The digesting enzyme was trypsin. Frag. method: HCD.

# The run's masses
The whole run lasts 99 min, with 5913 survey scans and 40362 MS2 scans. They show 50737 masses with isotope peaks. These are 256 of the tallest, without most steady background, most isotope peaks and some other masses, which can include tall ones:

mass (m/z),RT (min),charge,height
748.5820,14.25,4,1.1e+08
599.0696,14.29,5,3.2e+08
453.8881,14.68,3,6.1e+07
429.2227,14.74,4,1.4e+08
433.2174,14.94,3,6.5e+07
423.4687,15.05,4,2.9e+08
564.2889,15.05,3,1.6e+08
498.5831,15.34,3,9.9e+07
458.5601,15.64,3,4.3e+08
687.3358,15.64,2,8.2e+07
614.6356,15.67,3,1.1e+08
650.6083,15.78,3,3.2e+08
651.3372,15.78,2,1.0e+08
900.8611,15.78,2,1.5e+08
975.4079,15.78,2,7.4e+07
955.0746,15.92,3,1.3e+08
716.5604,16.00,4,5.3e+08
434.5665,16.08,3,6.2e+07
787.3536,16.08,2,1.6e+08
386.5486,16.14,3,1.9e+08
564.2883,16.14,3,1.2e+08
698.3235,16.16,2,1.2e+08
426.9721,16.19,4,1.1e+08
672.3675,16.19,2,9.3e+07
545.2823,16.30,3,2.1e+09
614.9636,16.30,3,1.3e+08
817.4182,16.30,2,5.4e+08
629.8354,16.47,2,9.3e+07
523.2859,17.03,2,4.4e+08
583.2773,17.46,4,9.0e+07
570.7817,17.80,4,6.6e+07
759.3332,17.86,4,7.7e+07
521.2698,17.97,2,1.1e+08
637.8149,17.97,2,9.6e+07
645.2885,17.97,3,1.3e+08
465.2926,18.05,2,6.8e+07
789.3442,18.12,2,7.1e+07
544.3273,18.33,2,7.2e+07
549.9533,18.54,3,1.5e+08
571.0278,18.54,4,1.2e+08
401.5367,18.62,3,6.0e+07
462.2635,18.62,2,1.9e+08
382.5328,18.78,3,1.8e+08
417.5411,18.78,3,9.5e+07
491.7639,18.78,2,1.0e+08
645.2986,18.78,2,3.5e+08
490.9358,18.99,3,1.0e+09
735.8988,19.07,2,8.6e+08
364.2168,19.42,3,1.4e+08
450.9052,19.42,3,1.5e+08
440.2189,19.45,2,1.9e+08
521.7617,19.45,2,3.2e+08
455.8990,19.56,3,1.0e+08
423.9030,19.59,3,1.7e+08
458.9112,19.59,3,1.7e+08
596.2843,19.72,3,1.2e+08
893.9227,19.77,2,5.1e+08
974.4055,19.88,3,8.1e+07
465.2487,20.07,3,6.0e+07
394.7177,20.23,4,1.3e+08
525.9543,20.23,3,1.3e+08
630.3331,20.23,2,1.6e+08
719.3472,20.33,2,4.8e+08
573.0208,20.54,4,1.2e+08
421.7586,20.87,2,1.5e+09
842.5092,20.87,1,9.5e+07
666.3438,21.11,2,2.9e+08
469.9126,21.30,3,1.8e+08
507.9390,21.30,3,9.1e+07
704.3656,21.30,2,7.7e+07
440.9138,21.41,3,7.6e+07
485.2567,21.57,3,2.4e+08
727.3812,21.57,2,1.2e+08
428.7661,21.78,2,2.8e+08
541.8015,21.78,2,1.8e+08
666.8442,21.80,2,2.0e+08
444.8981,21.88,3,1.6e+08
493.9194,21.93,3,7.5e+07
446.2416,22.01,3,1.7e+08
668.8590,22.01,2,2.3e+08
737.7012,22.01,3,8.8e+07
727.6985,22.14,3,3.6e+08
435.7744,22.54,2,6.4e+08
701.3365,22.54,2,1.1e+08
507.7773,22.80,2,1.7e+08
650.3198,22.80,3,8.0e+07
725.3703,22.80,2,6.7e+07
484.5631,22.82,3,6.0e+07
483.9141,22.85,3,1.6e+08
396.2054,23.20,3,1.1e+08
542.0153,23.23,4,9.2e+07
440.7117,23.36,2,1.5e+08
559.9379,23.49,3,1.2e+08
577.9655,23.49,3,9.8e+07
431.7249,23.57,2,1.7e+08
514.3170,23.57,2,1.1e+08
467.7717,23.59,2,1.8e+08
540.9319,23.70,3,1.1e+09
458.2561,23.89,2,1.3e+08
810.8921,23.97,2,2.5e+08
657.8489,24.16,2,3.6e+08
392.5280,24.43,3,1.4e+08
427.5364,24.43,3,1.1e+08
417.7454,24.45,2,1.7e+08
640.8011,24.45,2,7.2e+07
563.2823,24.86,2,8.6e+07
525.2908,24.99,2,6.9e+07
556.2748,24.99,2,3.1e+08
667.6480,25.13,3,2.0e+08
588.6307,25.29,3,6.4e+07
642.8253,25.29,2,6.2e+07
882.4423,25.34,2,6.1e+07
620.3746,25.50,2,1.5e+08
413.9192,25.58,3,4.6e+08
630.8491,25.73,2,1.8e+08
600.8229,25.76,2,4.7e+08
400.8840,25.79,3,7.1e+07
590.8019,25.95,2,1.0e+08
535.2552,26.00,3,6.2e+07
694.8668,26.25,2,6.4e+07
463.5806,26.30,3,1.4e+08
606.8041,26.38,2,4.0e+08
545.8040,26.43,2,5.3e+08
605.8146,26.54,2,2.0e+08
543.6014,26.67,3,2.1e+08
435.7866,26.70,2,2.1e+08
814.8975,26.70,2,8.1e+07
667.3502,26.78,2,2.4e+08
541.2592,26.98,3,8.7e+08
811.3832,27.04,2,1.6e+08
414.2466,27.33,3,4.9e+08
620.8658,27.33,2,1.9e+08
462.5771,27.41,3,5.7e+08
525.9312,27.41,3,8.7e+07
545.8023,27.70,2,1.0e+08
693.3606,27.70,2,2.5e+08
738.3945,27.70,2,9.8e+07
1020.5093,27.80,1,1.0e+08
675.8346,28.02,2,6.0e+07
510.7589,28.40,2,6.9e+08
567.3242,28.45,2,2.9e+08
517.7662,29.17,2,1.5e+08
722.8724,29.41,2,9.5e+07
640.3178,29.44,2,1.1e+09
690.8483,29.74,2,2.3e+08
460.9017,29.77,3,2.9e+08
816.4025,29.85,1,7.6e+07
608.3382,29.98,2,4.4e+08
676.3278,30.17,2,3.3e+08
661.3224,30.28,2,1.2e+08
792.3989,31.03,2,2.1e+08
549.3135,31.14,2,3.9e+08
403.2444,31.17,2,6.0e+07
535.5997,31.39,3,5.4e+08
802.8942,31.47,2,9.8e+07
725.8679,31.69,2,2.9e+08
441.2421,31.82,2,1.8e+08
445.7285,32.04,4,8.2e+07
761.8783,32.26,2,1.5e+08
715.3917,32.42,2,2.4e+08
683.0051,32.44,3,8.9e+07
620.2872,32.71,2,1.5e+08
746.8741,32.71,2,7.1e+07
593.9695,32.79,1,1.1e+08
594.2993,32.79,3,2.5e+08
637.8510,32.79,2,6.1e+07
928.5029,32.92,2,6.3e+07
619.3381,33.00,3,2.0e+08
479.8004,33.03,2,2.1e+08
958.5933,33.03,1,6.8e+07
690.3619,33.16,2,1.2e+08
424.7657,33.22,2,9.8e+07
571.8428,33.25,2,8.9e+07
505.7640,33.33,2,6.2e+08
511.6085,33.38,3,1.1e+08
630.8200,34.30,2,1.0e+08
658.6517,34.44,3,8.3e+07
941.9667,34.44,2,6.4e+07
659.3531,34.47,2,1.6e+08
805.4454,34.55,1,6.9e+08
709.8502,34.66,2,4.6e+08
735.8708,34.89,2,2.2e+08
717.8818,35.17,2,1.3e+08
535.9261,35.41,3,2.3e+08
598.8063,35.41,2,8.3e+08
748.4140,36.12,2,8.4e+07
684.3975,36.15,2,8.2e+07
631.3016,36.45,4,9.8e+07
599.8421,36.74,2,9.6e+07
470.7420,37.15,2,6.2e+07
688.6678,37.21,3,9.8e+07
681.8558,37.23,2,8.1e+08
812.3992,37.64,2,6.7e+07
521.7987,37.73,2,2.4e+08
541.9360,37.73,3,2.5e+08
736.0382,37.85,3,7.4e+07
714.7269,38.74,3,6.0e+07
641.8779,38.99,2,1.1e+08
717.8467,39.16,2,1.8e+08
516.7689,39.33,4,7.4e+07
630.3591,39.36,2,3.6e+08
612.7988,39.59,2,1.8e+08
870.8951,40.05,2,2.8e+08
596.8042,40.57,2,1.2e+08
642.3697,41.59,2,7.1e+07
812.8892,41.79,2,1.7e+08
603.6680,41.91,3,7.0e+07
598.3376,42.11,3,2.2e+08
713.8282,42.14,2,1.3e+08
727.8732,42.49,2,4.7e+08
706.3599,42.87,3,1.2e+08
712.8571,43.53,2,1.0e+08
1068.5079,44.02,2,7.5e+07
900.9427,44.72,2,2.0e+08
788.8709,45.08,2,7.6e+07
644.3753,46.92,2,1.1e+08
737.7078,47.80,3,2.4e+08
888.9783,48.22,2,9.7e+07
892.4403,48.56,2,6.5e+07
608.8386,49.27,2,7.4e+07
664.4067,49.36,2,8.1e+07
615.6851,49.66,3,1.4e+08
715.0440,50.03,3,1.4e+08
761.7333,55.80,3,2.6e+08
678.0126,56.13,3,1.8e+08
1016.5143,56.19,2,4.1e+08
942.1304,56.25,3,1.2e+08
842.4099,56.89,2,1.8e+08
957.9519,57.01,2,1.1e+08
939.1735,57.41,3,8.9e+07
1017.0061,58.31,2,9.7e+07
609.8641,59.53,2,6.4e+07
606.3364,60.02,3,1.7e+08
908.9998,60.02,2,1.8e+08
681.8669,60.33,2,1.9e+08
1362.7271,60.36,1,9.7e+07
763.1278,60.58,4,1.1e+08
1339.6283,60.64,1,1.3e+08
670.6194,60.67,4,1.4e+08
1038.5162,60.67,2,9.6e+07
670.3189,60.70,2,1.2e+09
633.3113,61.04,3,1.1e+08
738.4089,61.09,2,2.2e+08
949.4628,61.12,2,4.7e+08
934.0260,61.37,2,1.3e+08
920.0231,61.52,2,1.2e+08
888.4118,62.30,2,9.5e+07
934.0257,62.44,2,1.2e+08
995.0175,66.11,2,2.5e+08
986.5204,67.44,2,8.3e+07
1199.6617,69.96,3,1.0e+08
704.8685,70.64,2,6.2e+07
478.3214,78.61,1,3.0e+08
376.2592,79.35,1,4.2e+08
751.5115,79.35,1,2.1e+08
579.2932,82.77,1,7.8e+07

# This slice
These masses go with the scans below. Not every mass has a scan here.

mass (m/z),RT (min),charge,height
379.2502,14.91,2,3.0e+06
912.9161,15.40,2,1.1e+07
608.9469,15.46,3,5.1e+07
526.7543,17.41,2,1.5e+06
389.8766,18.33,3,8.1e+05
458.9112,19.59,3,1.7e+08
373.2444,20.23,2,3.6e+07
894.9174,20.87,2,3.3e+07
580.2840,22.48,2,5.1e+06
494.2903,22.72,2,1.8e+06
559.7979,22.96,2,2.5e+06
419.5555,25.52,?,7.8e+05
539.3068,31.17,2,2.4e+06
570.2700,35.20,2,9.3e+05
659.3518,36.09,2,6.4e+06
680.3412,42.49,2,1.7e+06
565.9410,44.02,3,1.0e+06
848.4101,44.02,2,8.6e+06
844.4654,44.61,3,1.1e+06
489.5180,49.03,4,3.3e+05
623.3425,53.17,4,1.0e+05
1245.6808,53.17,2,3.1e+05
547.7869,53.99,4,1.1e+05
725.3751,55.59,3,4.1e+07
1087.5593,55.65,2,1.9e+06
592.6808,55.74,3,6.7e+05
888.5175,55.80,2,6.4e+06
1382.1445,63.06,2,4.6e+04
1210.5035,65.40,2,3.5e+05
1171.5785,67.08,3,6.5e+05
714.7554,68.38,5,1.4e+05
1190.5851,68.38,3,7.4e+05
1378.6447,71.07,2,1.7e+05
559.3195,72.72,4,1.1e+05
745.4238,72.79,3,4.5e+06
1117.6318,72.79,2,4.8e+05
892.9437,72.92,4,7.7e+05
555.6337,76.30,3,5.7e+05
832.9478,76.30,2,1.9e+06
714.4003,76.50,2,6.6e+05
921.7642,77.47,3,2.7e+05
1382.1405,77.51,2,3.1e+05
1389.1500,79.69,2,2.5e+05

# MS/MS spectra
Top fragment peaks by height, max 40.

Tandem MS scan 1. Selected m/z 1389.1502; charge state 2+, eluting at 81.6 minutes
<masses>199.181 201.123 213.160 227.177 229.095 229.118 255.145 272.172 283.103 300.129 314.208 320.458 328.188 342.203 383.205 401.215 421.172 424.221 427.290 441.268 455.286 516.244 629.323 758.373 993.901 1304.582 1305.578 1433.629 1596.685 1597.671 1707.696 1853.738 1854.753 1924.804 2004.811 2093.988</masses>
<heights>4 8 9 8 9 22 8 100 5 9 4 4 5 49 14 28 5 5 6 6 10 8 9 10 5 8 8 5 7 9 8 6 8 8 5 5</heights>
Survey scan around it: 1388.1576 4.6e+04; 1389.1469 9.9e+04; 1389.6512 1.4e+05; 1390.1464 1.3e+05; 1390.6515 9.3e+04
Possible identities: {"IDILVNNAAEQYEC(+57.02)GSVE(+14.02)EIDEPR": "75%", "IDILVNNAAEQYEC(+57.02)GSVEE(+14.02)IDEPR": "5%"}
Explained peaks under the best match:
272.17	y2 +PR
401.22	y3 +E
516.24	y4 +D
629.32	y5 +I
758.37	y6 +E
1304.58	y11
1433.63	y12 +E
1596.69	y13 +Y
1924.80	y16 +AEQ
229.12	b2 +ID
342.20	b3 +I
455.29	b4 +L
255.15	y2-NH3
383.21	y3-H2O
201.12	a2
314.21	a3
427.29	a4
199.18	internal IL-CO
213.16	internal LV
227.18	internal IL
229.10	internal NN
300.13	internal NNA
421.17	internal EQY
441.27	internal DILV
1305.58	y11 iso1

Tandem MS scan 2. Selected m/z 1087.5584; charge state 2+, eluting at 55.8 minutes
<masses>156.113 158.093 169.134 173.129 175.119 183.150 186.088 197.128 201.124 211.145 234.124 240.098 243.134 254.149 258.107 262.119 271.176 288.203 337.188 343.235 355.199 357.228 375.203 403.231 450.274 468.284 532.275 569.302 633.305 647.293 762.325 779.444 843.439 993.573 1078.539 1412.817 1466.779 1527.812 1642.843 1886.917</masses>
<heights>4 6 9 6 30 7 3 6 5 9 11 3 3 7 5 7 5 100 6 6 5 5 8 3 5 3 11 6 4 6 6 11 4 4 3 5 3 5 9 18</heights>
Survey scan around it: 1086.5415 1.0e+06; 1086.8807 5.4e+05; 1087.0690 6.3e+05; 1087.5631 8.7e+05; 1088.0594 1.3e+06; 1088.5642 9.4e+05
Possible identities: {"LPVGTIAYLVNRDDDEDLR": "90%"}
Explained peaks:
175.12	y1 +R
288.20	y2 +L
403.23	y3 +D
532.28	y4 +E
647.29	y5 +D
762.33	y6 +D
211.15	b2 +LP
468.28	b5 +VGT
1412.82	b13
1527.81	b14 +D
1642.84	b15 +D
1886.92	b17 +ED
158.09	y1-NH3
271.18	y2-NH3
450.27	b5-H2O
183.15	a2
1078.54	precursor-H2O++
169.13	internal PV-CO
197.13	internal PV
254.15	internal PVG
355.20	internal PVGT

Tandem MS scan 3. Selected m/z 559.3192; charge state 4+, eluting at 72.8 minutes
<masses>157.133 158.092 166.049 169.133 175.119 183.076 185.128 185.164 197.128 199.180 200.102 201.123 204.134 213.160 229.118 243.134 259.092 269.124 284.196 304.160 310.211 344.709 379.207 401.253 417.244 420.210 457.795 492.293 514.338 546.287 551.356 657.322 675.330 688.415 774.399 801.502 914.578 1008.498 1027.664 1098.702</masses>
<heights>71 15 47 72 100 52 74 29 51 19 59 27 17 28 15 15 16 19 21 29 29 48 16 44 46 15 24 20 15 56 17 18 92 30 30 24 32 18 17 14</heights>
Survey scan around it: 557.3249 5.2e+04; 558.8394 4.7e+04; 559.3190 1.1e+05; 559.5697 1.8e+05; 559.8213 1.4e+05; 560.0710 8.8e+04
Possible identities: {"AQPVLLQHLLLAYVEEIER": "90%"}
Explained peaks:
175.12	y1 +R
304.16	y2 +E
417.24	y3 +I
546.29	y4 +E
675.33	y5 +E
774.40	y6 +V
1008.50	y8 +AY
200.10	b2 +AQ
158.09	y1-NH3
657.32	y5-H2O
183.08	b2-NH3
310.21	internal PVL
379.21	internal LQH
492.29	internal LLQH
551.36	internal PVLLQ
688.42	internal PVLLQH

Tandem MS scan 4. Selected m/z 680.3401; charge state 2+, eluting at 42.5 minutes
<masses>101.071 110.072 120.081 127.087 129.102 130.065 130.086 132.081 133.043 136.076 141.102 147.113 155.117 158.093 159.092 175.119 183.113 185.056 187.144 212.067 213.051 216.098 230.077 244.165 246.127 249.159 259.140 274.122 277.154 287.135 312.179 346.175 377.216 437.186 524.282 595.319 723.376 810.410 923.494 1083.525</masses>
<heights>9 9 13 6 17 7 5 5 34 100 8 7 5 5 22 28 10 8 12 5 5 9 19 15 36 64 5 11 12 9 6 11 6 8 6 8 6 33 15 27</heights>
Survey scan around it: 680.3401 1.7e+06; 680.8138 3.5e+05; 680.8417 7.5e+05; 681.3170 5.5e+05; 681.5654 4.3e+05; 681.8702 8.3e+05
Possible identities: {"YIC(+57.02)ISQAFTTR": "99%"}
Explained peaks:
175.12	y1 +R
377.22	y3 +TT
524.28	y4 +F
595.32	y5 +A
723.38	y6 +Q
810.41	y7 +S
923.49	y8 +I
1083.53	y9 +C(+57.02)
277.15	b2 +YI
437.19	b3 +C(+57.02)
158.09	y1-NH3
249.16	a2
216.10	internal SQ
246.13	internal IC(+57.02)-CO
274.12	internal IC(+57.02)
287.14	internal SQA
101.07	immonium Q
120.08	immonium F
133.04	immonium C(cam)
136.08	immonium Y

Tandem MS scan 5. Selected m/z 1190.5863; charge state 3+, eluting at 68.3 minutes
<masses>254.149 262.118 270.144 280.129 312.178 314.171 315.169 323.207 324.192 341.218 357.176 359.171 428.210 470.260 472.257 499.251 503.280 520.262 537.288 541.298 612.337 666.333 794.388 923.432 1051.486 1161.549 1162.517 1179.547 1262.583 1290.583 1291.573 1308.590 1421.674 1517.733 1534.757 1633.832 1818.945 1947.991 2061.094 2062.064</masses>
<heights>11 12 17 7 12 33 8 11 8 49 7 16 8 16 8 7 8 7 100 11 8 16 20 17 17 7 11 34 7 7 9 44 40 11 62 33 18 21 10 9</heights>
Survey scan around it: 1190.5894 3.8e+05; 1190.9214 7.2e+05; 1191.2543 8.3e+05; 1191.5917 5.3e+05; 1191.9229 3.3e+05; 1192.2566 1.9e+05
Possible identities: {"NILEAAFNTNYEEIEK(+57.02)VLLEQQEQEPQHR": "85%"}
Explained peaks:
312.18	y2 +HR
537.29	y4 +PQ
666.33	y5 +E
794.39	y6 +Q
923.43	y7 +E
1051.49	y8 +Q
1179.55	y9 +Q
1308.59	y10 +E
1421.67	y11 +L
1534.76	y12 +L
1633.83	y13 +V
1818.95	y14 +K(+57.02)
1947.99	y15 +E
341.22	b3 +NIL
470.26	b4 +E
541.30	b5 +A
612.34	b6 +A
520.26	y4-NH3
1161.55	y9-H2O
1162.52	y9-NH3
1290.58	y10-H2O
1291.57	y10-NH3
1517.73	y12-NH3
323.21	b3-H2O
324.19	b3-NH3
262.12	internal FN
314.17	internal LEA
499.25	internal LEQQ

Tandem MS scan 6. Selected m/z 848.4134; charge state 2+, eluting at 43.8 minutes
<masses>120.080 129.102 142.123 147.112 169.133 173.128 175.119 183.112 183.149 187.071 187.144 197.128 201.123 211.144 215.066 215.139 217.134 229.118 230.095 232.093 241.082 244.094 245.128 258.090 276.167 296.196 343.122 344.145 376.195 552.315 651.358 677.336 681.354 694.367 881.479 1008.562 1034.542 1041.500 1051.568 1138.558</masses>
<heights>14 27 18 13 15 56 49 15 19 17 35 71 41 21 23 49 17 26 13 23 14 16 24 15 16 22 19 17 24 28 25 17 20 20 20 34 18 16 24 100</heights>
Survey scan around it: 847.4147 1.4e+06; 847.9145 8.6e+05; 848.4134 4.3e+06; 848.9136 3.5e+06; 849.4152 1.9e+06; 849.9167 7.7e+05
Possible identities: {"LTVEDPC(+57.02)TVEYITR": "99%"}
Explained peaks:
175.12	y1 +R
276.17	y2 +T
552.32	y4 +YI
681.35	y5 +E
881.48	y7 +TV
1041.50	y8 +C(+57.02)
1138.56	y9 +P
215.14	b2 +LT
197.13	b2-H2O
296.20	b3-H2O
187.14	a2
173.13	internal TV-CO
183.11	internal TV-H2O
201.12	internal TV
229.12	internal VE
230.10	internal PC(+57.02)-CO
258.09	internal PC(+57.02)
344.15	internal VED

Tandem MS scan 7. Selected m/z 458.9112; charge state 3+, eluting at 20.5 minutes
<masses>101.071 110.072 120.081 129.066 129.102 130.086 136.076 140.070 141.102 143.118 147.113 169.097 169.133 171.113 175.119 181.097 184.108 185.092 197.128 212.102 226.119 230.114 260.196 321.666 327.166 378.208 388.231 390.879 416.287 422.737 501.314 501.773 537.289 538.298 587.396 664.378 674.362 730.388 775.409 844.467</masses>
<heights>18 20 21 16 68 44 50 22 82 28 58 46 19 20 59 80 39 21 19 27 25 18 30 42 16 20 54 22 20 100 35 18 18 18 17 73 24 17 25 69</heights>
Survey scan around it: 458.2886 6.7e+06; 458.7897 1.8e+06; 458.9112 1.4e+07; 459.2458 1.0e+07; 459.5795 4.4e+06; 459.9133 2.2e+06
Possible identities: {"VPAGTPM(+57.02)YLVNR": "20%", "(+57.02)-VPAGTPMYLVNR": "10%"}
Explained peaks under the best match:
175.12	y1 +R
388.23	y3 +VN
501.31	y4 +L
664.38	y5 +Y
197.13	b2 +VP
169.13	a2
212.10	internal AGT-H2O
226.12	internal PAG
230.11	internal AGT
327.17	internal PAGT
136.08	immonium Y

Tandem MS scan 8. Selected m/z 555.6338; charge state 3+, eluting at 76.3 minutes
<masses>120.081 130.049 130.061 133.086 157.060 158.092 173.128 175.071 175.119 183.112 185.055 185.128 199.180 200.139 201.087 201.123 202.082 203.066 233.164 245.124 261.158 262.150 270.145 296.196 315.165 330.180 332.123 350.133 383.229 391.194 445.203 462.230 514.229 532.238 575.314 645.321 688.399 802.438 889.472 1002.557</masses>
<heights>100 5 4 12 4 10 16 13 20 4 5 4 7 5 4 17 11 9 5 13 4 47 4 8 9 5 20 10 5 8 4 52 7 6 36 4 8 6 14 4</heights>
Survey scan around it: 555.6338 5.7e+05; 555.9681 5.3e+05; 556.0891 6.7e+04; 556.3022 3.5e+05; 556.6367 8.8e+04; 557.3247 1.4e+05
Possible identities: {"DSFLSLLSNLIAESR": "99%"}
Explained peaks:
175.12	y1 +R
262.15	y2 +S
391.19	y3 +E
462.23	y4 +A
575.31	y5 +I
688.40	y6 +L
802.44	y7 +N
889.47	y8 +S
1002.56	y9 +L
203.07	b2 +DS
350.13	b3 +F
158.09	y1-NH3
245.12	y2-NH3
185.06	b2-H2O
332.12	b3-H2O
445.20	b4-H2O
532.24	b5-H2O
645.32	b6-H2O
175.07	a2
173.13	internal LS-CO
183.11	internal LS-H2O
185.13	internal IA
201.09	internal AE
201.12	internal LS
202.08	internal SN
233.16	internal FL-CO
261.16	internal FL
315.17	internal LSN
120.08	immonium F

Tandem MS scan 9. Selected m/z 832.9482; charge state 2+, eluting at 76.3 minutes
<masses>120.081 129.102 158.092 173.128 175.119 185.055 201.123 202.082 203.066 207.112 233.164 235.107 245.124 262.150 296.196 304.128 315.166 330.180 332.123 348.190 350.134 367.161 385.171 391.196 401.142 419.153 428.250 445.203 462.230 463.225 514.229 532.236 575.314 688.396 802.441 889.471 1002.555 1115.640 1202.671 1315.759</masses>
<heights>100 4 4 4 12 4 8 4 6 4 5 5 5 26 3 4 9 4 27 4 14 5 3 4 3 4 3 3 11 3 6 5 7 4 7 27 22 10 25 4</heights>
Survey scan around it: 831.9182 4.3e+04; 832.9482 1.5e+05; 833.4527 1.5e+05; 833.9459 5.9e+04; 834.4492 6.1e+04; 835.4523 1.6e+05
The same neutral mass as scan 8, at another charge and at about the same time. Shared peaks include scan 8's y2, y3, y4, y5, y6, y7, y8 and y9.
Possible identities: {"DSFLSLLSNLIAESR": "99%"}
Explained peaks:
175.12	y1 +R
262.15	y2 +S
391.20	y3 +E
462.23	y4 +A
575.31	y5 +I
688.40	y6 +L
802.44	y7 +N
889.47	y8 +S
1002.56	y9 +L
1115.64	y10 +L
1202.67	y11 +S
1315.76	y12 +L
203.07	b2 +DS
350.13	b3 +F
158.09	y1-NH3
245.12	y2-NH3
185.06	b2-H2O
332.12	b3-H2O
445.20	b4-H2O
532.24	b5-H2O
173.13	internal LS-CO
201.12	internal LS
202.08	internal SN
207.11	internal SF-CO
235.11	internal SF
315.17	internal LSN
330.18	internal SFL-H2O
348.19	internal SFL
428.25	internal LLSN
120.08	immonium F

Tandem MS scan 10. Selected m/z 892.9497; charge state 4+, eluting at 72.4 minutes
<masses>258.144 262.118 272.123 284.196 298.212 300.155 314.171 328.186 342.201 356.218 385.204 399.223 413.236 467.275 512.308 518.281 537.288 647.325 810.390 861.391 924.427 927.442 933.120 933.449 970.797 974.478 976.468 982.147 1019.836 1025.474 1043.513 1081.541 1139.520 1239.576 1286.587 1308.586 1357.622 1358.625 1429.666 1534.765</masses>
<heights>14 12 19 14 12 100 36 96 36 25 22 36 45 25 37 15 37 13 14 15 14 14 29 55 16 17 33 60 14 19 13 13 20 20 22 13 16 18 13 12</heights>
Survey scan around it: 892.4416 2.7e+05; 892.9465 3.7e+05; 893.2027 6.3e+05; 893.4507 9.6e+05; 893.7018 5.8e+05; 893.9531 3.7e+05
Possible identities: unidentified

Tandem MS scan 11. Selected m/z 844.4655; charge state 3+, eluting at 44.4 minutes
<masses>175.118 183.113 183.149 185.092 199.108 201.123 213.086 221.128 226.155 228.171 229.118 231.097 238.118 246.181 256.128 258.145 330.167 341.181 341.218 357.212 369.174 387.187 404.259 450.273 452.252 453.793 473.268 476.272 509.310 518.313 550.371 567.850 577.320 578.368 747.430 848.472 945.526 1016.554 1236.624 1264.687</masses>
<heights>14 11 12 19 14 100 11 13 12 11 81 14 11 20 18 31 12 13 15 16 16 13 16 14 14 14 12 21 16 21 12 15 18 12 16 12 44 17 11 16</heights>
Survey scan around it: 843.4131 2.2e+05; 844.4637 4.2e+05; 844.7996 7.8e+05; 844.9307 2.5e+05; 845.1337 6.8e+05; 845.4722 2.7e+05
Possible identities: not identified

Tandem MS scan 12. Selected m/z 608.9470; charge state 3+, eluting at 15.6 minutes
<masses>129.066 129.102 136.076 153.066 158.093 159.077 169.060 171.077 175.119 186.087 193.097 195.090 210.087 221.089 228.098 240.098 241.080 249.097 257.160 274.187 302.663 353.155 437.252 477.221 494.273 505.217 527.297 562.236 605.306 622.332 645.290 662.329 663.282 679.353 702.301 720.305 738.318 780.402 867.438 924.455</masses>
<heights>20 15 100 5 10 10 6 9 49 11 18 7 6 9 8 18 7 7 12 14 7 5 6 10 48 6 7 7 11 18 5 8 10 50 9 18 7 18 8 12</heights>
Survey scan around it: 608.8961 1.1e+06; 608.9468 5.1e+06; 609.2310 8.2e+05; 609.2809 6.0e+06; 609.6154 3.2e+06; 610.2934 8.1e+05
Possible identities: {"EQQHGTGYGSTGQGYVR": "99%"}
Explained peaks:
175.12	y1 +R
274.19	y2 +V
437.25	y3 +Y
494.27	y4 +G
622.33	y5 +Q
679.35	y6 +G
780.40	y7 +T
867.44	y8 +S
924.46	y9 +G
738.32	b7
158.09	y1-NH3
257.16	y2-NH3
605.31	y5-NH3
662.33	y6-NH3
240.10	b2-H2O
241.08	b2-NH3
505.22	b4-H2O
562.24	b5-H2O
663.28	b6-H2O
720.31	b7-H2O
159.08	internal GT
186.09	internal GQ
353.16	internal HGTG
136.08	immonium Y

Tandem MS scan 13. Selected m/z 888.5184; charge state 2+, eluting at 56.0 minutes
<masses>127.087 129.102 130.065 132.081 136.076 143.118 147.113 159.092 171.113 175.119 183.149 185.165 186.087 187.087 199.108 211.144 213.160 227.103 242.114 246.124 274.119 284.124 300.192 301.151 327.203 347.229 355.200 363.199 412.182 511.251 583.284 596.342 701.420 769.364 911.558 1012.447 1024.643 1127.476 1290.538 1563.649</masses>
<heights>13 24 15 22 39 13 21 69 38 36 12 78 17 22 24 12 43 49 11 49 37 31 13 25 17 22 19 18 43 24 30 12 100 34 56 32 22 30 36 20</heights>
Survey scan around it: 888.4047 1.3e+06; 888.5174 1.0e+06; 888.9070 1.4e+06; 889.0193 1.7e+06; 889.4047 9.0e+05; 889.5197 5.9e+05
Possible identities: {"VAAPEGQVLPIPSGISLK": "90%"}
Explained peaks:
147.11	y1 +K
347.23	y3 +SL
701.42	y7
911.56	y9 +PI
1024.64	y10 +L
171.11	b2 +VA
129.10	y1-H2O
143.12	a2
242.11	internal PSG
284.12	internal PEG
355.20	internal IPSG
412.18	internal PEGQ
511.25	internal PEGQV

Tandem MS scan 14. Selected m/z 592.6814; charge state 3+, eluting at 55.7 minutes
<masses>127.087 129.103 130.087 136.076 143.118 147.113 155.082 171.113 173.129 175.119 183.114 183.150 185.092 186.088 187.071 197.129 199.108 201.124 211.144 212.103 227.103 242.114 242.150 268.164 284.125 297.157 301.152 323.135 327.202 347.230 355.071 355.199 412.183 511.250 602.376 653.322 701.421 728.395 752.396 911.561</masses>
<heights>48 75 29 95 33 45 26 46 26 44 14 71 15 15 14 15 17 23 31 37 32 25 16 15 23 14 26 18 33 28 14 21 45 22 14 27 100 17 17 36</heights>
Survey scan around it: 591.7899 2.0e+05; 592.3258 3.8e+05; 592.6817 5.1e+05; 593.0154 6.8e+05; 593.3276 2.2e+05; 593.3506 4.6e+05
Same neutral mass as scan 13, in a different charge state and at about the same time. The peaks in common include that scan's b2, y1, y3, y7 and y9.
Possible identities: {"VAAPEGQVLPIPSGISLK": "90%"}
Explained peaks:
147.11	y1 +K
347.23	y3 +SL
701.42	y7
911.56	y9 +PI
171.11	b2 +VA
242.15	b3 +A
653.32	b7
752.40	b8 +V
129.10	y1-H2O
130.09	y1-NH3
143.12	a2
242.11	internal PSG
284.13	internal PEG
355.20	internal IPSG
412.18	internal PEGQ
511.25	internal PEGQV

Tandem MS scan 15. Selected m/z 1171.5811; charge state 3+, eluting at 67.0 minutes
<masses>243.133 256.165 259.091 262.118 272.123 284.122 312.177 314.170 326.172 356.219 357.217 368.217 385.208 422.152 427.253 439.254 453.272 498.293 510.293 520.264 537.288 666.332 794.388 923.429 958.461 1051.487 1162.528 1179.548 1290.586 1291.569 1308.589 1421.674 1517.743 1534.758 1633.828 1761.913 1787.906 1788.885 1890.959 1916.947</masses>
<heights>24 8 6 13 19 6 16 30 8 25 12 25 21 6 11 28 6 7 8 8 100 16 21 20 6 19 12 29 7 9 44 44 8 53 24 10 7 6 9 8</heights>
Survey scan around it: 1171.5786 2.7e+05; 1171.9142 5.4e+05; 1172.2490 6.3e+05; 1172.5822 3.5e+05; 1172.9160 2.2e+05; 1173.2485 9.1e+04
Compared with scan 5, the neutral mass is about 57.02 Da lighter. Shared peaks include that scan's y6, y7, y8, y9, y10, y11, y12 and y13. Moved by the same mass: scan 5's y14 to 1761.91, y15 to 1890.96.
Possible identities: {"NILEAAFNTNYEEIEKVLLEQQEQEPQHR": "90%"}
Explained peaks:
312.18	y2 +HR
537.29	y4 +PQ
666.33	y5 +E
794.39	y6 +Q
923.43	y7 +E
1051.49	y8 +Q
1179.55	y9 +Q
1308.59	y10 +E
1421.67	y11 +L
1534.76	y12 +L
1633.83	y13 +V
1761.91	y14 +K
1890.96	y15 +E
520.26	y4-NH3
1162.53	y9-NH3
1290.59	y10-H2O
1291.57	y10-NH3
1517.74	y12-NH3
243.13	internal LE
259.09	internal EE
262.12	internal FN
272.12	internal EAA
314.17	internal LEA
356.22	internal ILE
385.21	internal LEAA
422.15	internal YEE
427.25	internal ILEA

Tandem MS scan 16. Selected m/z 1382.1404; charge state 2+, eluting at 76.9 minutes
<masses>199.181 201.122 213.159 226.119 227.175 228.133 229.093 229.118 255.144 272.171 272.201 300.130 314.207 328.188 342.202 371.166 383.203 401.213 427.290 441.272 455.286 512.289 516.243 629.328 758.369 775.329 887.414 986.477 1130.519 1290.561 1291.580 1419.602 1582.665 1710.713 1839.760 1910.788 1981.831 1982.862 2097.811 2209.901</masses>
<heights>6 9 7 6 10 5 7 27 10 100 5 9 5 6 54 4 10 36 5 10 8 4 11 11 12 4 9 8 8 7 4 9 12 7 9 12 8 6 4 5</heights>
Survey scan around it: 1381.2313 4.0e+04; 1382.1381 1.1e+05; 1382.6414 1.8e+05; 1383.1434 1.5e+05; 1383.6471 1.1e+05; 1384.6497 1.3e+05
Possible identities: {"IDILVNNAAEQYEC(+57.02)GSVEEIDEPR": "99%"}
Explained peaks:
272.17	y2 +PR
401.21	y3 +E
516.24	y4 +D
629.33	y5 +I
758.37	y6 +E
887.41	y7 +E
986.48	y8 +V
1130.52	y10 +GS
1290.56	y11 +C(+57.02)
1419.60	y12 +E
1582.67	y13 +Y
1710.71	y14 +Q
1839.76	y15 +E
1910.79	y16 +A
1981.83	y17 +A
2209.90	y19 +NN
229.12	b2 +ID
342.20	b3 +I
455.29	b4 +L
255.14	y2-NH3
383.20	y3-H2O
201.12	a2
314.21	a3
427.29	a4
199.18	internal IL-CO
213.16	internal LV
227.18	internal IL
229.09	internal NN
300.13	internal NNA
371.17	internal NNAA
441.27	internal DILV

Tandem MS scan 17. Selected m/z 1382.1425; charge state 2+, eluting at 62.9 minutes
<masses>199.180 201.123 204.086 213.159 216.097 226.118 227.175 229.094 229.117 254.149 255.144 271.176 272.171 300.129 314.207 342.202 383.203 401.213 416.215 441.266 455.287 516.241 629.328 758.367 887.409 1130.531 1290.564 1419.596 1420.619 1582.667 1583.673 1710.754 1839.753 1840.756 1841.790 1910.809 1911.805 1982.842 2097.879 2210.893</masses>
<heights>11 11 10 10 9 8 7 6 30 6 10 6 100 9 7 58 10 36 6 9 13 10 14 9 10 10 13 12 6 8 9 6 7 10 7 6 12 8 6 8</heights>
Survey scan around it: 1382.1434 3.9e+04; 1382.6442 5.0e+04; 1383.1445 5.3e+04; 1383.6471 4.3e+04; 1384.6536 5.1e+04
The same precursor as scan 16, but 14 min earlier. Recurring here: that scan's y6, y7, y10, y11, y12, y13, y15 and y16.
Possible identities: {"IDILVNNAAEQYEC(+57.02)GSVEEIDEPR": "99%"}
Explained peaks:
272.17	y2 +PR
401.21	y3 +E
516.24	y4 +D
629.33	y5 +I
758.37	y6 +E
887.41	y7 +E
1130.53	y10 +GSV
1290.56	y11 +C(+57.02)
1419.60	y12 +E
1582.67	y13 +Y
1839.75	y15 +EQ
1910.81	y16 +A
229.12	b2 +ID
342.20	b3 +I
455.29	b4 +L
255.14	y2-NH3
383.20	y3-H2O
201.12	a2
314.21	a3
199.18	internal IL-CO
213.16	internal LV
227.18	internal IL
229.09	internal NN
300.13	internal NNA
1583.67	y13 iso1
1840.76	y15 iso1
1911.81	y16 iso1

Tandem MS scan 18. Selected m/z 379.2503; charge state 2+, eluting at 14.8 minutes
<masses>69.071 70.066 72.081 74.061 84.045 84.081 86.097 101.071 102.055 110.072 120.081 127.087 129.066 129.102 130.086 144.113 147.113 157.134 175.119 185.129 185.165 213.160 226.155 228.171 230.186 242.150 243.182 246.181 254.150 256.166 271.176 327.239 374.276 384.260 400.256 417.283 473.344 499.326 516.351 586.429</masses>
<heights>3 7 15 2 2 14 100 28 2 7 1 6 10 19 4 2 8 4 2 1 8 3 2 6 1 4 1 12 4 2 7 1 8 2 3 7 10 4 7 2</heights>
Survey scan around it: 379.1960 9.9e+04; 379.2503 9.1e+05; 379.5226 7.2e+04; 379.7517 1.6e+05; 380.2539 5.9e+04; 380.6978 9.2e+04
Possible identities: {"GAIVK(+43.01)VK": "90%"}
Explained peaks:
147.11	y1 +K
246.18	y2 +V
417.28	y3 +K(+43.01)
516.35	y4 +V
129.07	b2 +GA
242.15	b3 +I
129.10	y1-H2O
130.09	y1-NH3
228.17	y2-H2O
400.26	y3-NH3
499.33	y4-NH3
101.07	a2
157.13	internal AI-CO
185.13	internal AI
185.17	internal IV-CO
213.16	internal IV
243.18	internal VK(+43.01)-CO
271.18	internal VK(+43.01)
384.26	internal IVK(+43.01)
72.08	immonium V
84.08	immonium K-NH3
86.10	immonium L/I

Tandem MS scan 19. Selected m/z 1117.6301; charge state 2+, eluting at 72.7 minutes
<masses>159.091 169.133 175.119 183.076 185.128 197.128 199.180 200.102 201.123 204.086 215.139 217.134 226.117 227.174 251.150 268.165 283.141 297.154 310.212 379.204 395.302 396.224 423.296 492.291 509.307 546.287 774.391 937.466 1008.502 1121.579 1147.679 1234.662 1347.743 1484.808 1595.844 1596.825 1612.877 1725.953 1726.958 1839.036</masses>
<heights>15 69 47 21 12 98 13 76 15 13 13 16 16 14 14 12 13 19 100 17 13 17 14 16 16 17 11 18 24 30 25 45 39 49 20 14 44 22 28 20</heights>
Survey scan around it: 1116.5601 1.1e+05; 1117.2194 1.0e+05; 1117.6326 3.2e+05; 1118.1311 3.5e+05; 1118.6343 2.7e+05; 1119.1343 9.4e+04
The same neutral mass as scan 3, at another charge and at about the same time. Recurring here: that scan's b2, y1, y4, y6 and y8.
Possible identities: {"AQPVLLQHLLLAYVEEIER": "99%"}
Explained peaks:
175.12	y1 +R
546.29	y4 +EIE
774.39	y6 +VE
937.47	y7 +Y
1008.50	y8 +A
1121.58	y9 +L
1234.66	y10 +L
1347.74	y11 +L
1484.81	y12 +H
1612.88	y13 +Q
1725.95	y14 +L
1839.04	y15 +L
200.10	b2 +AQ
297.15	b3 +P
396.22	b4 +V
509.31	b5 +L
1595.84	y13-NH3
183.08	b2-NH3
169.13	internal PV-CO
185.13	internal LA
197.13	internal PV
199.18	internal LL-CO
226.12	internal QP
227.17	internal LL
251.15	internal HL
310.21	internal PVL
423.30	internal PVLL
492.29	internal LLQH
1726.96	y14 iso1

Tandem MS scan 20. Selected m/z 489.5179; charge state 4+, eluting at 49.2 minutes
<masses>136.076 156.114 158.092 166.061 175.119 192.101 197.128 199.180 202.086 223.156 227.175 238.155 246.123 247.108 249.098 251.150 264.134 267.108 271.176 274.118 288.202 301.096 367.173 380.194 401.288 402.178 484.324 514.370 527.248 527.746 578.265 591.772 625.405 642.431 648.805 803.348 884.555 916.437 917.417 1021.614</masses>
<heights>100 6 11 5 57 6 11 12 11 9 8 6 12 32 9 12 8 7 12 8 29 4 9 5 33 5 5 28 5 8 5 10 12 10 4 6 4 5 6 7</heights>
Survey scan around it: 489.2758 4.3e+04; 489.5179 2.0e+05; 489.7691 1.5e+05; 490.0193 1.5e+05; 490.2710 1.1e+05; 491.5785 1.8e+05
Possible identities: {"QYYTQHIHELQLLLR": "99%"}
Explained peaks:
175.12	y1 +R
288.20	y2 +L
401.29	y3 +L
514.37	y4 +L
642.43	y5 +Q
884.56	y7 +EL
1021.61	y8 +H
158.09	y1-NH3
271.18	y2-NH3
625.41	y5-NH3
274.12	b2-H2O
803.35	b6-H2O
402.18	b6-H2O++
916.44	b7-H2O
917.42	b7-NH3
527.25	b8-H2O++
591.77	b9-H2O++
648.81	b10-NH3++
264.13	a2
199.18	internal LL-CO
223.16	internal HI-CO
227.18	internal LL
249.10	internal HE-H2O
251.15	internal HI
267.11	internal HE
367.17	internal TQH
380.19	internal IHE
136.08	immonium Y

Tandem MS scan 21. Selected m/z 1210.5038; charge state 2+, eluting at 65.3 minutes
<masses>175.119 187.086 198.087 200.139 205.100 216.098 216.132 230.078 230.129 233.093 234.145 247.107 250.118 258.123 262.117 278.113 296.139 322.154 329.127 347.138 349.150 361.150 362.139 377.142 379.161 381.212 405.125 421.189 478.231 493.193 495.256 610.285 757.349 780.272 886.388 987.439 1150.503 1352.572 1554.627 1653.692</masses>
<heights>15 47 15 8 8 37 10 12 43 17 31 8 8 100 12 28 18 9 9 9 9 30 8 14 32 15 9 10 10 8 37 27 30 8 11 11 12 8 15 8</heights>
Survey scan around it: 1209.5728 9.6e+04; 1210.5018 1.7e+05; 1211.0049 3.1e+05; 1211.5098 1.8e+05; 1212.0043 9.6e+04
Possible identities: {"AWYNTMVSDSDYTEFDNFSK": "99%"}
Explained peaks:
234.15	y2 +SK
381.21	y3 +F
495.26	y4 +N
610.29	y5 +D
757.35	y6 +F
886.39	y7 +E
987.44	y8 +T
1150.50	y9 +Y
1352.57	y11 +SD
1554.63	y13 +SD
1653.69	y14 +V
258.12	b2 +AW
421.19	b3 +Y
216.13	y2-H2O
478.23	y4-NH3
230.13	a2
198.09	internal NT-H2O
205.10	internal TM-CO
216.10	internal NT
230.08	internal DN
233.09	internal TM
250.12	internal YN-CO
262.12	internal NF
278.11	internal YN
329.13	internal NTM-H2O
347.14	internal NTM
349.15	internal NFS
361.15	internal YNT-H2O
379.16	internal YNT
405.13	internal SDSD
493.19	internal TEFD

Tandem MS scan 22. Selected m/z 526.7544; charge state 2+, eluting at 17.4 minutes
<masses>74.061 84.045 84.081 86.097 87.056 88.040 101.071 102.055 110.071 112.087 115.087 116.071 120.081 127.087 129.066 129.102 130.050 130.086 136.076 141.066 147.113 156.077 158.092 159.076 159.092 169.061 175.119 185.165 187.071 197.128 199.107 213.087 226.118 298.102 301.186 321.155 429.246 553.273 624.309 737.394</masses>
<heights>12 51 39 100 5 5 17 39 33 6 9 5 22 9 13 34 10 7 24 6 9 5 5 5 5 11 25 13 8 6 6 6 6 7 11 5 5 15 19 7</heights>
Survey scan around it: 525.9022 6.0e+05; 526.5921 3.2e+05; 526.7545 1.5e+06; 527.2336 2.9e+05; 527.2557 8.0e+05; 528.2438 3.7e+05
Possible identities: {"EGELASQYR": "99%"}
Explained peaks:
175.12	y1 +R
553.27	y4 +SQY
624.31	y5 +A
737.39	y6 +L
187.07	b2 +EG
158.09	y1-NH3
321.16	y2-NH3
169.06	b2-H2O
298.10	b3-H2O
102.06	a1
159.08	a2
84.05	immonium E-H2O
86.10	immonium L/I
101.07	immonium Q
112.09	immonium R-NH3
136.08	immonium Y

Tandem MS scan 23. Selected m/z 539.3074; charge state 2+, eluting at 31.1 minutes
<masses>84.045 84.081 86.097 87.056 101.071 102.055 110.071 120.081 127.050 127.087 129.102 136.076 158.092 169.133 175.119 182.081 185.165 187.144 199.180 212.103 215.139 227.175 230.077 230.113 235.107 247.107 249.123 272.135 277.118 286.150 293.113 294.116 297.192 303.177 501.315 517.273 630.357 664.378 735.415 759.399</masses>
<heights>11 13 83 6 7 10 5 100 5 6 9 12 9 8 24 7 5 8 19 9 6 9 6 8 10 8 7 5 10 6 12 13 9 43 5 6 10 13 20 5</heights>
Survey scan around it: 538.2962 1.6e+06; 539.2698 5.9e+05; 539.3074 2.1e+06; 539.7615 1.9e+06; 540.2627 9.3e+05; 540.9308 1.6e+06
Possible identities: {"AGTIAYLVNR": "99%"}
Explained peaks:
175.12	y1 +R
501.32	y4 +LVN
664.38	y5 +Y
735.42	y6 +A
230.11	b3 +AGT
158.09	y1-NH3
272.14	y2-NH3
212.10	b3-H2O
101.07	a2
86.10	immonium L/I
87.06	immonium N
136.08	immonium Y

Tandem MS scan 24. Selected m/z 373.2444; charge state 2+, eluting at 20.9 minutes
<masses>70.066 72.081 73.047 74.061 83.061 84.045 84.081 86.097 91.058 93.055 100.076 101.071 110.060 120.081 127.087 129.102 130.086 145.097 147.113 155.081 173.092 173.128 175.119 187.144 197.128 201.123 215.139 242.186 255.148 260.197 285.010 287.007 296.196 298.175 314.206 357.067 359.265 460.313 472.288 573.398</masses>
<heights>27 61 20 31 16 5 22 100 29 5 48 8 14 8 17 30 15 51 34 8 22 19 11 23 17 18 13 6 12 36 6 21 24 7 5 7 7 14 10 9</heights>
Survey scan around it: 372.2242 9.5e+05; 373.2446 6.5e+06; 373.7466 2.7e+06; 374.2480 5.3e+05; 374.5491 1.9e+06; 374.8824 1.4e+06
Possible identities: {"ATLTVLK": "98%"}
Explained peaks:
147.11	y1 +K
260.20	y2 +L
359.27	y3 +V
460.31	y4 +T
573.40	y5 +L
173.09	b2 +AT
129.10	y1-H2O
130.09	y1-NH3
242.19	y2-H2O
155.08	b2-H2O
145.10	a2
173.13	internal TV-CO
187.14	internal TL-CO
197.13	internal TL-H2O
201.12	internal TV
215.14	internal TL
296.20	internal LTV-H2O
314.21	internal LTV
72.08	immonium V
74.06	immonium T
84.08	immonium K-NH3
86.10	immonium L/I

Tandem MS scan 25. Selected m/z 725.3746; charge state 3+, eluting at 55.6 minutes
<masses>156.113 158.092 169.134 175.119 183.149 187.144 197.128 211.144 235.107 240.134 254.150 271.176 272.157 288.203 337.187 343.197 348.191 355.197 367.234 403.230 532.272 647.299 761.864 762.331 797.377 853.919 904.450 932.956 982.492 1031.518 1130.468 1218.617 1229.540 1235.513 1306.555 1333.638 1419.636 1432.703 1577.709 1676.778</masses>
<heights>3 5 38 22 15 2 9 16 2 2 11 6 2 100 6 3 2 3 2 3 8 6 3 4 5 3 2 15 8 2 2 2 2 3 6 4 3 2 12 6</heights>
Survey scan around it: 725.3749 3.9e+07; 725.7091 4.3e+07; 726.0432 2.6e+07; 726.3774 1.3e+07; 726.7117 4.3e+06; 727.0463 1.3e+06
The same neutral mass as scan 2, at another charge and at about the same time. Recurring here: scan 2's b2, y1, y2, y3, y4, y5 and y6.
Possible identities: {"LPVGTIAYLVNRDDDEDLR": "99%"}
Explained peaks:
175.12	y1 +R
288.20	y2 +L
403.23	y3 +D
532.27	y4 +E
647.30	y5 +D
762.33	y6 +D
761.86	y12++
797.38	y13++ +A
853.92	y14++ +I
904.45	y15++ +T
932.96	y16++ +G
982.49	y17++ +V
211.14	b2 +LP
367.23	b4 +VG
158.09	y1-NH3
271.18	y2-NH3
1130.47	y9-NH3
1229.54	y10-NH3
183.15	a2
169.13	internal PV-CO
197.13	internal PV
235.11	internal AY
254.15	internal PVG
343.20	internal GTIA
348.19	internal IAY
355.20	internal PVGT

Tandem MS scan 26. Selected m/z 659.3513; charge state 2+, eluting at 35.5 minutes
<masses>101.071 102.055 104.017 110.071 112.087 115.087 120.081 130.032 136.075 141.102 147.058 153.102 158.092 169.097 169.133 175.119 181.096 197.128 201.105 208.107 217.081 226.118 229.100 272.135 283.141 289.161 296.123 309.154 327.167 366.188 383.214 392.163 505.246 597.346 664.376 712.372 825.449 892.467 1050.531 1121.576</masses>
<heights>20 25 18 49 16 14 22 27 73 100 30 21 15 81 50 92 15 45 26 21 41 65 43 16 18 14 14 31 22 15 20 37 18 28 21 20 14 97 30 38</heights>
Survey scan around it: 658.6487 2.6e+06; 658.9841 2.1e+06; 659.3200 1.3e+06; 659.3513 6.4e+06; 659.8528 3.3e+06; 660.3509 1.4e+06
Possible identities: {"VPAGTPMYLVNR": "99%"}
Explained peaks:
175.12	y1 +R
289.16	y2 +N
664.38	y5 +YLV
892.47	y7 +PM
1050.53	y9 +GT
1121.58	y10 +A
197.13	b2 +VP
158.09	y1-NH3
272.14	y2-NH3
169.13	a2
226.12	internal PAG
327.17	internal PAGT
392.16	internal PMY
505.25	internal PMYL
112.09	immonium R-NH3
136.08	immonium Y

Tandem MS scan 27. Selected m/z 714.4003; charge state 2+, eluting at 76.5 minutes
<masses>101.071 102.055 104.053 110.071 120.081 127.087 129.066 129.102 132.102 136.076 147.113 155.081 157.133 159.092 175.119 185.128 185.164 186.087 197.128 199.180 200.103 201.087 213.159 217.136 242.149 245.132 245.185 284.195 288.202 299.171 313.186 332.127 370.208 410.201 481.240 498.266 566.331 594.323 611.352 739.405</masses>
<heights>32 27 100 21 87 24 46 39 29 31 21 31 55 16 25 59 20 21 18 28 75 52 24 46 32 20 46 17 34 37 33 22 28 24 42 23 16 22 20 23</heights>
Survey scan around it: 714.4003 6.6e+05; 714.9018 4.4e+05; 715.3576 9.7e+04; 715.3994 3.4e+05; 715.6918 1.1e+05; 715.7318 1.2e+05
Possible identities: {"GAALNAIQIAEMLL": "98%"}
Explained peaks:
132.10	y1 +L
245.19	y2 +L
129.07	b2 +GA
200.10	b3 +A
313.19	b4 +L
498.27	b6 +NA
611.35	b7 +I
739.41	b8 +Q
410.20	b5-NH3
481.24	b6-NH3
594.32	b7-NH3
101.07	a2
299.17	internal ALN
332.13	internal AEM
370.21	internal AALN
102.06	immonium E
104.05	immonium M

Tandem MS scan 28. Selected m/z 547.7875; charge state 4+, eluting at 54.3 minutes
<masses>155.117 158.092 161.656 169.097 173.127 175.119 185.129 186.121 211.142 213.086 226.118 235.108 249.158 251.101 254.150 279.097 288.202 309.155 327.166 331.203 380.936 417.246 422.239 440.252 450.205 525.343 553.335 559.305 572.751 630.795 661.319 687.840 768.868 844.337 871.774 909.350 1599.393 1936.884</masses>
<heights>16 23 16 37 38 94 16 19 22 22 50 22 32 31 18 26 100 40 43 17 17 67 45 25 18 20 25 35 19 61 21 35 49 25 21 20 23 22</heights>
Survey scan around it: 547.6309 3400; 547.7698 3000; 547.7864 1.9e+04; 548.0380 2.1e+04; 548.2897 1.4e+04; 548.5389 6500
Possible identities: no peptide assigned

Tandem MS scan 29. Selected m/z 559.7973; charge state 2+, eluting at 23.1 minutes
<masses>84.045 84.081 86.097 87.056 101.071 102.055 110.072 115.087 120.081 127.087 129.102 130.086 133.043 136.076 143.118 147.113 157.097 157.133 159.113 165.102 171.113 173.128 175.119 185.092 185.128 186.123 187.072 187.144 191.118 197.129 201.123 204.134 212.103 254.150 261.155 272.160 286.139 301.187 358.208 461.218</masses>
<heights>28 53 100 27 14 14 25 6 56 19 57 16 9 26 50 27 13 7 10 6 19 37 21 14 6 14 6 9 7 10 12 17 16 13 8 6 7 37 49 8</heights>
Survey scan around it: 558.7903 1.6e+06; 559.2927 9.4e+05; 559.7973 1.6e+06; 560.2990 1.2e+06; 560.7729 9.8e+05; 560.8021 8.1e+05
Possible identities: {"SPNVSYLPGGK": "99%"}
Explained peaks:
147.11	y1 +K
204.13	y2 +G
261.16	y3 +G
358.21	y4 +P
185.09	b2 +SP
129.10	y1-H2O
130.09	y1-NH3
186.12	y2-H2O
157.10	a2
212.10	internal PGG
84.08	immonium K-NH3
86.10	immonium L/I
87.06	immonium N
136.08	immonium Y

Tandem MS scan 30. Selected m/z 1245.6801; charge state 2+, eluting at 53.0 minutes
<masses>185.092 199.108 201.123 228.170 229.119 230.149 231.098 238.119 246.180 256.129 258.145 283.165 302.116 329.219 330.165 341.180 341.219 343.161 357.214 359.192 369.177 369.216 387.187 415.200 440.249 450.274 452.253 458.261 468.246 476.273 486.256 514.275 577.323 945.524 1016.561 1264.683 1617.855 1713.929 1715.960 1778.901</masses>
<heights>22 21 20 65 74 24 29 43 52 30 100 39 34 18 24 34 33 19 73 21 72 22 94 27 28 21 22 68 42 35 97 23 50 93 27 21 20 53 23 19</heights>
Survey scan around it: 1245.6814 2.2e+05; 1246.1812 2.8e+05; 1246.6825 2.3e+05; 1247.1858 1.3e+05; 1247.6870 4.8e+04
Possible identities: {"VETGVLKPGM(+15.99)VVTFAPTGLTTEVK": "85%"}
Explained peaks:
246.18	y2 +VK
476.27	y4 +TE
577.32	y5 +T
945.52	y9
1016.56	y10 +A
1264.68	y12 +TF
229.12	b2 +VE
330.17	b3 +T
387.19	b4 +G
486.26	b5 +V
228.17	y2-H2O
357.21	y3-H2O
458.26	y4-H2O
369.18	b4-H2O
468.25	b5-H2O
201.12	a2
359.19	a4
199.11	internal PT
231.10	internal ET
238.12	internal PTG-H2O
256.13	internal PTG
258.15	internal TGV
302.12	internal PGM(+15.99)
369.22	internal PTGL

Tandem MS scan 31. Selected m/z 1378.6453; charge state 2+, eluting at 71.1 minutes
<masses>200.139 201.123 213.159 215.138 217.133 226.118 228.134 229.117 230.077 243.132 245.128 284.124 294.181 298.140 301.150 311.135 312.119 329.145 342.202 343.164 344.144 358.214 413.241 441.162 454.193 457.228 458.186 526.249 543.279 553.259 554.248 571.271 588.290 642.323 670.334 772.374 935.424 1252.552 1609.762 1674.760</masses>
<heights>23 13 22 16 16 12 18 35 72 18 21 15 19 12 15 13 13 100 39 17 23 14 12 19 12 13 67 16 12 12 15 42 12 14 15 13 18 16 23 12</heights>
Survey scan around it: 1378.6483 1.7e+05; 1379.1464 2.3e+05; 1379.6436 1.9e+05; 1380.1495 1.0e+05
Possible identities: {"NDVELVAINDPFITTDYM(+15.99)TYMFK": "85%"}
Explained peaks:
294.18	y2 +FK
230.08	b2 +ND
329.15	b3 +V
458.19	b4 +E
571.27	b5 +L
670.33	b6 +V
1252.55	y10-CH4SO
1609.76	y13-CH4SO
311.14	b3-H2O
312.12	b3-NH3
441.16	b4-NH3
553.26	b5-H2O
554.25	b5-NH3
301.15	a3
543.28	a5
200.14	internal IN-CO
201.12	internal VE-CO
213.16	internal LV
215.14	internal IT
217.13	internal PF-CO
228.13	internal IN
229.12	internal VE
243.13	internal EL
245.13	internal PF
342.20	internal VEL
344.14	internal DVE
358.21	internal PFI
413.24	internal ELVA
457.23	internal DVEL

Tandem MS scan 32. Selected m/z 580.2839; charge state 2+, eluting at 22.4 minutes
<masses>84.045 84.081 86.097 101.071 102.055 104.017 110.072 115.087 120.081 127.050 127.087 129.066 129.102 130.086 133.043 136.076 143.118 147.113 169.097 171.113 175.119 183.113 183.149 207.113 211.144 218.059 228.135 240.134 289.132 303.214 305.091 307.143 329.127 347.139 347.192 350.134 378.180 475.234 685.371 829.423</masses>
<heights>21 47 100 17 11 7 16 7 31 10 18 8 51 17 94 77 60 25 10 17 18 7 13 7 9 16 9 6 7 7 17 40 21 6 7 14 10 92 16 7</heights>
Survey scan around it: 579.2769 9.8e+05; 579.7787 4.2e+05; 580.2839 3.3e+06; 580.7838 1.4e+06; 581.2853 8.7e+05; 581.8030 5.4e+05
Possible identities: {"GLC(+57.02)GSPLPAC(+57.02)K": "99%"}
Explained peaks:
147.11	y1 +K
307.14	y2 +C(+57.02)
378.18	y3 +A
475.23	y4 +P
685.37	y6 +PL
829.42	y8 +GS
171.11	b2 +GL
129.10	y1-H2O
130.09	y1-NH3
289.13	y2-H2O
143.12	a2
305.09	internal C(+57.02)GS
329.13	internal PAC(+57.02)
84.08	immonium K-NH3
86.10	immonium L/I
133.04	immonium C(cam)

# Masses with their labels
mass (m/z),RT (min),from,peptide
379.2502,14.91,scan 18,GAIVK(+43.01)VK
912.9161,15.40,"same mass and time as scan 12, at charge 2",EQQHGTGYGSTGQGYVR
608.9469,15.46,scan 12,EQQHGTGYGSTGQGYVR
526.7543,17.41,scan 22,EGELASQYR
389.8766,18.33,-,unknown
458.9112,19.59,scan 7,VPAGTPM(+57.02)YLVNR (only a guess)
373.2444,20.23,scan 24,ATLTVLK
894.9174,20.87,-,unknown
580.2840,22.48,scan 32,GLC(+57.02)GSPLPAC(+57.02)K
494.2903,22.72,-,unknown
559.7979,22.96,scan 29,SPNVSYLPGGK
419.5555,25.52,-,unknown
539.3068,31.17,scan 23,AGTIAYLVNR
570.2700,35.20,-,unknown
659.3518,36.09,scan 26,VPAGTPMYLVNR
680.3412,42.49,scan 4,YIC(+57.02)ISQAFTTR
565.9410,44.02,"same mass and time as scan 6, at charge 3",LTVEDPC(+57.02)TVEYITR
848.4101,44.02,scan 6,LTVEDPC(+57.02)TVEYITR
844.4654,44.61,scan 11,unknown
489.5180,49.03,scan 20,QYYTQHIHELQLLLR
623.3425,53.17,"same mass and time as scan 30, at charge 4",VETGVLKPGM(+15.99)VVTFAPTGLTTEVK
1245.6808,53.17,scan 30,VETGVLKPGM(+15.99)VVTFAPTGLTTEVK
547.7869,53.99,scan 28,unknown
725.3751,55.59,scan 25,LPVGTIAYLVNRDDDEDLR
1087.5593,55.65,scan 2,LPVGTIAYLVNRDDDEDLR
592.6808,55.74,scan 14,VAAPEGQVLPIPSGISLK
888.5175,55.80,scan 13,VAAPEGQVLPIPSGISLK
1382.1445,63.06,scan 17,IDILVNNAAEQYEC(+57.02)GSVEEIDEPR
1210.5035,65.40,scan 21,AWYNTMVSDSDYTEFDNFSK
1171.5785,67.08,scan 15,NILEAAFNTNYEEIEKVLLEQQEQEPQHR
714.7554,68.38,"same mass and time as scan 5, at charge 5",NILEAAFNTNYEEIEK(+57.02)VLLEQQEQEPQHR
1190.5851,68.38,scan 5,NILEAAFNTNYEEIEK(+57.02)VLLEQQEQEPQHR
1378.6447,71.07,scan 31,NDVELVAINDPFITTDYM(+15.99)TYMFK
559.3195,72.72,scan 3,AQPVLLQHLLLAYVEEIER
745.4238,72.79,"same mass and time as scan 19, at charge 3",AQPVLLQHLLLAYVEEIER
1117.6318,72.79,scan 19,AQPVLLQHLLLAYVEEIER
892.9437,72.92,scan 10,unknown
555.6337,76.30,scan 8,DSFLSLLSNLIAESR
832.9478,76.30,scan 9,DSFLSLLSNLIAESR
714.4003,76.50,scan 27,GAALNAIQIAEMLL
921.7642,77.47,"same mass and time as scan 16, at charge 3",IDILVNNAAEQYEC(+57.02)GSVEEIDEPR
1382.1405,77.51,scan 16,IDILVNNAAEQYEC(+57.02)GSVEEIDEPR
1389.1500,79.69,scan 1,IDILVNNAAEQYEC(+57.02)GSVE(+14.02)EIDEPR (uncertain)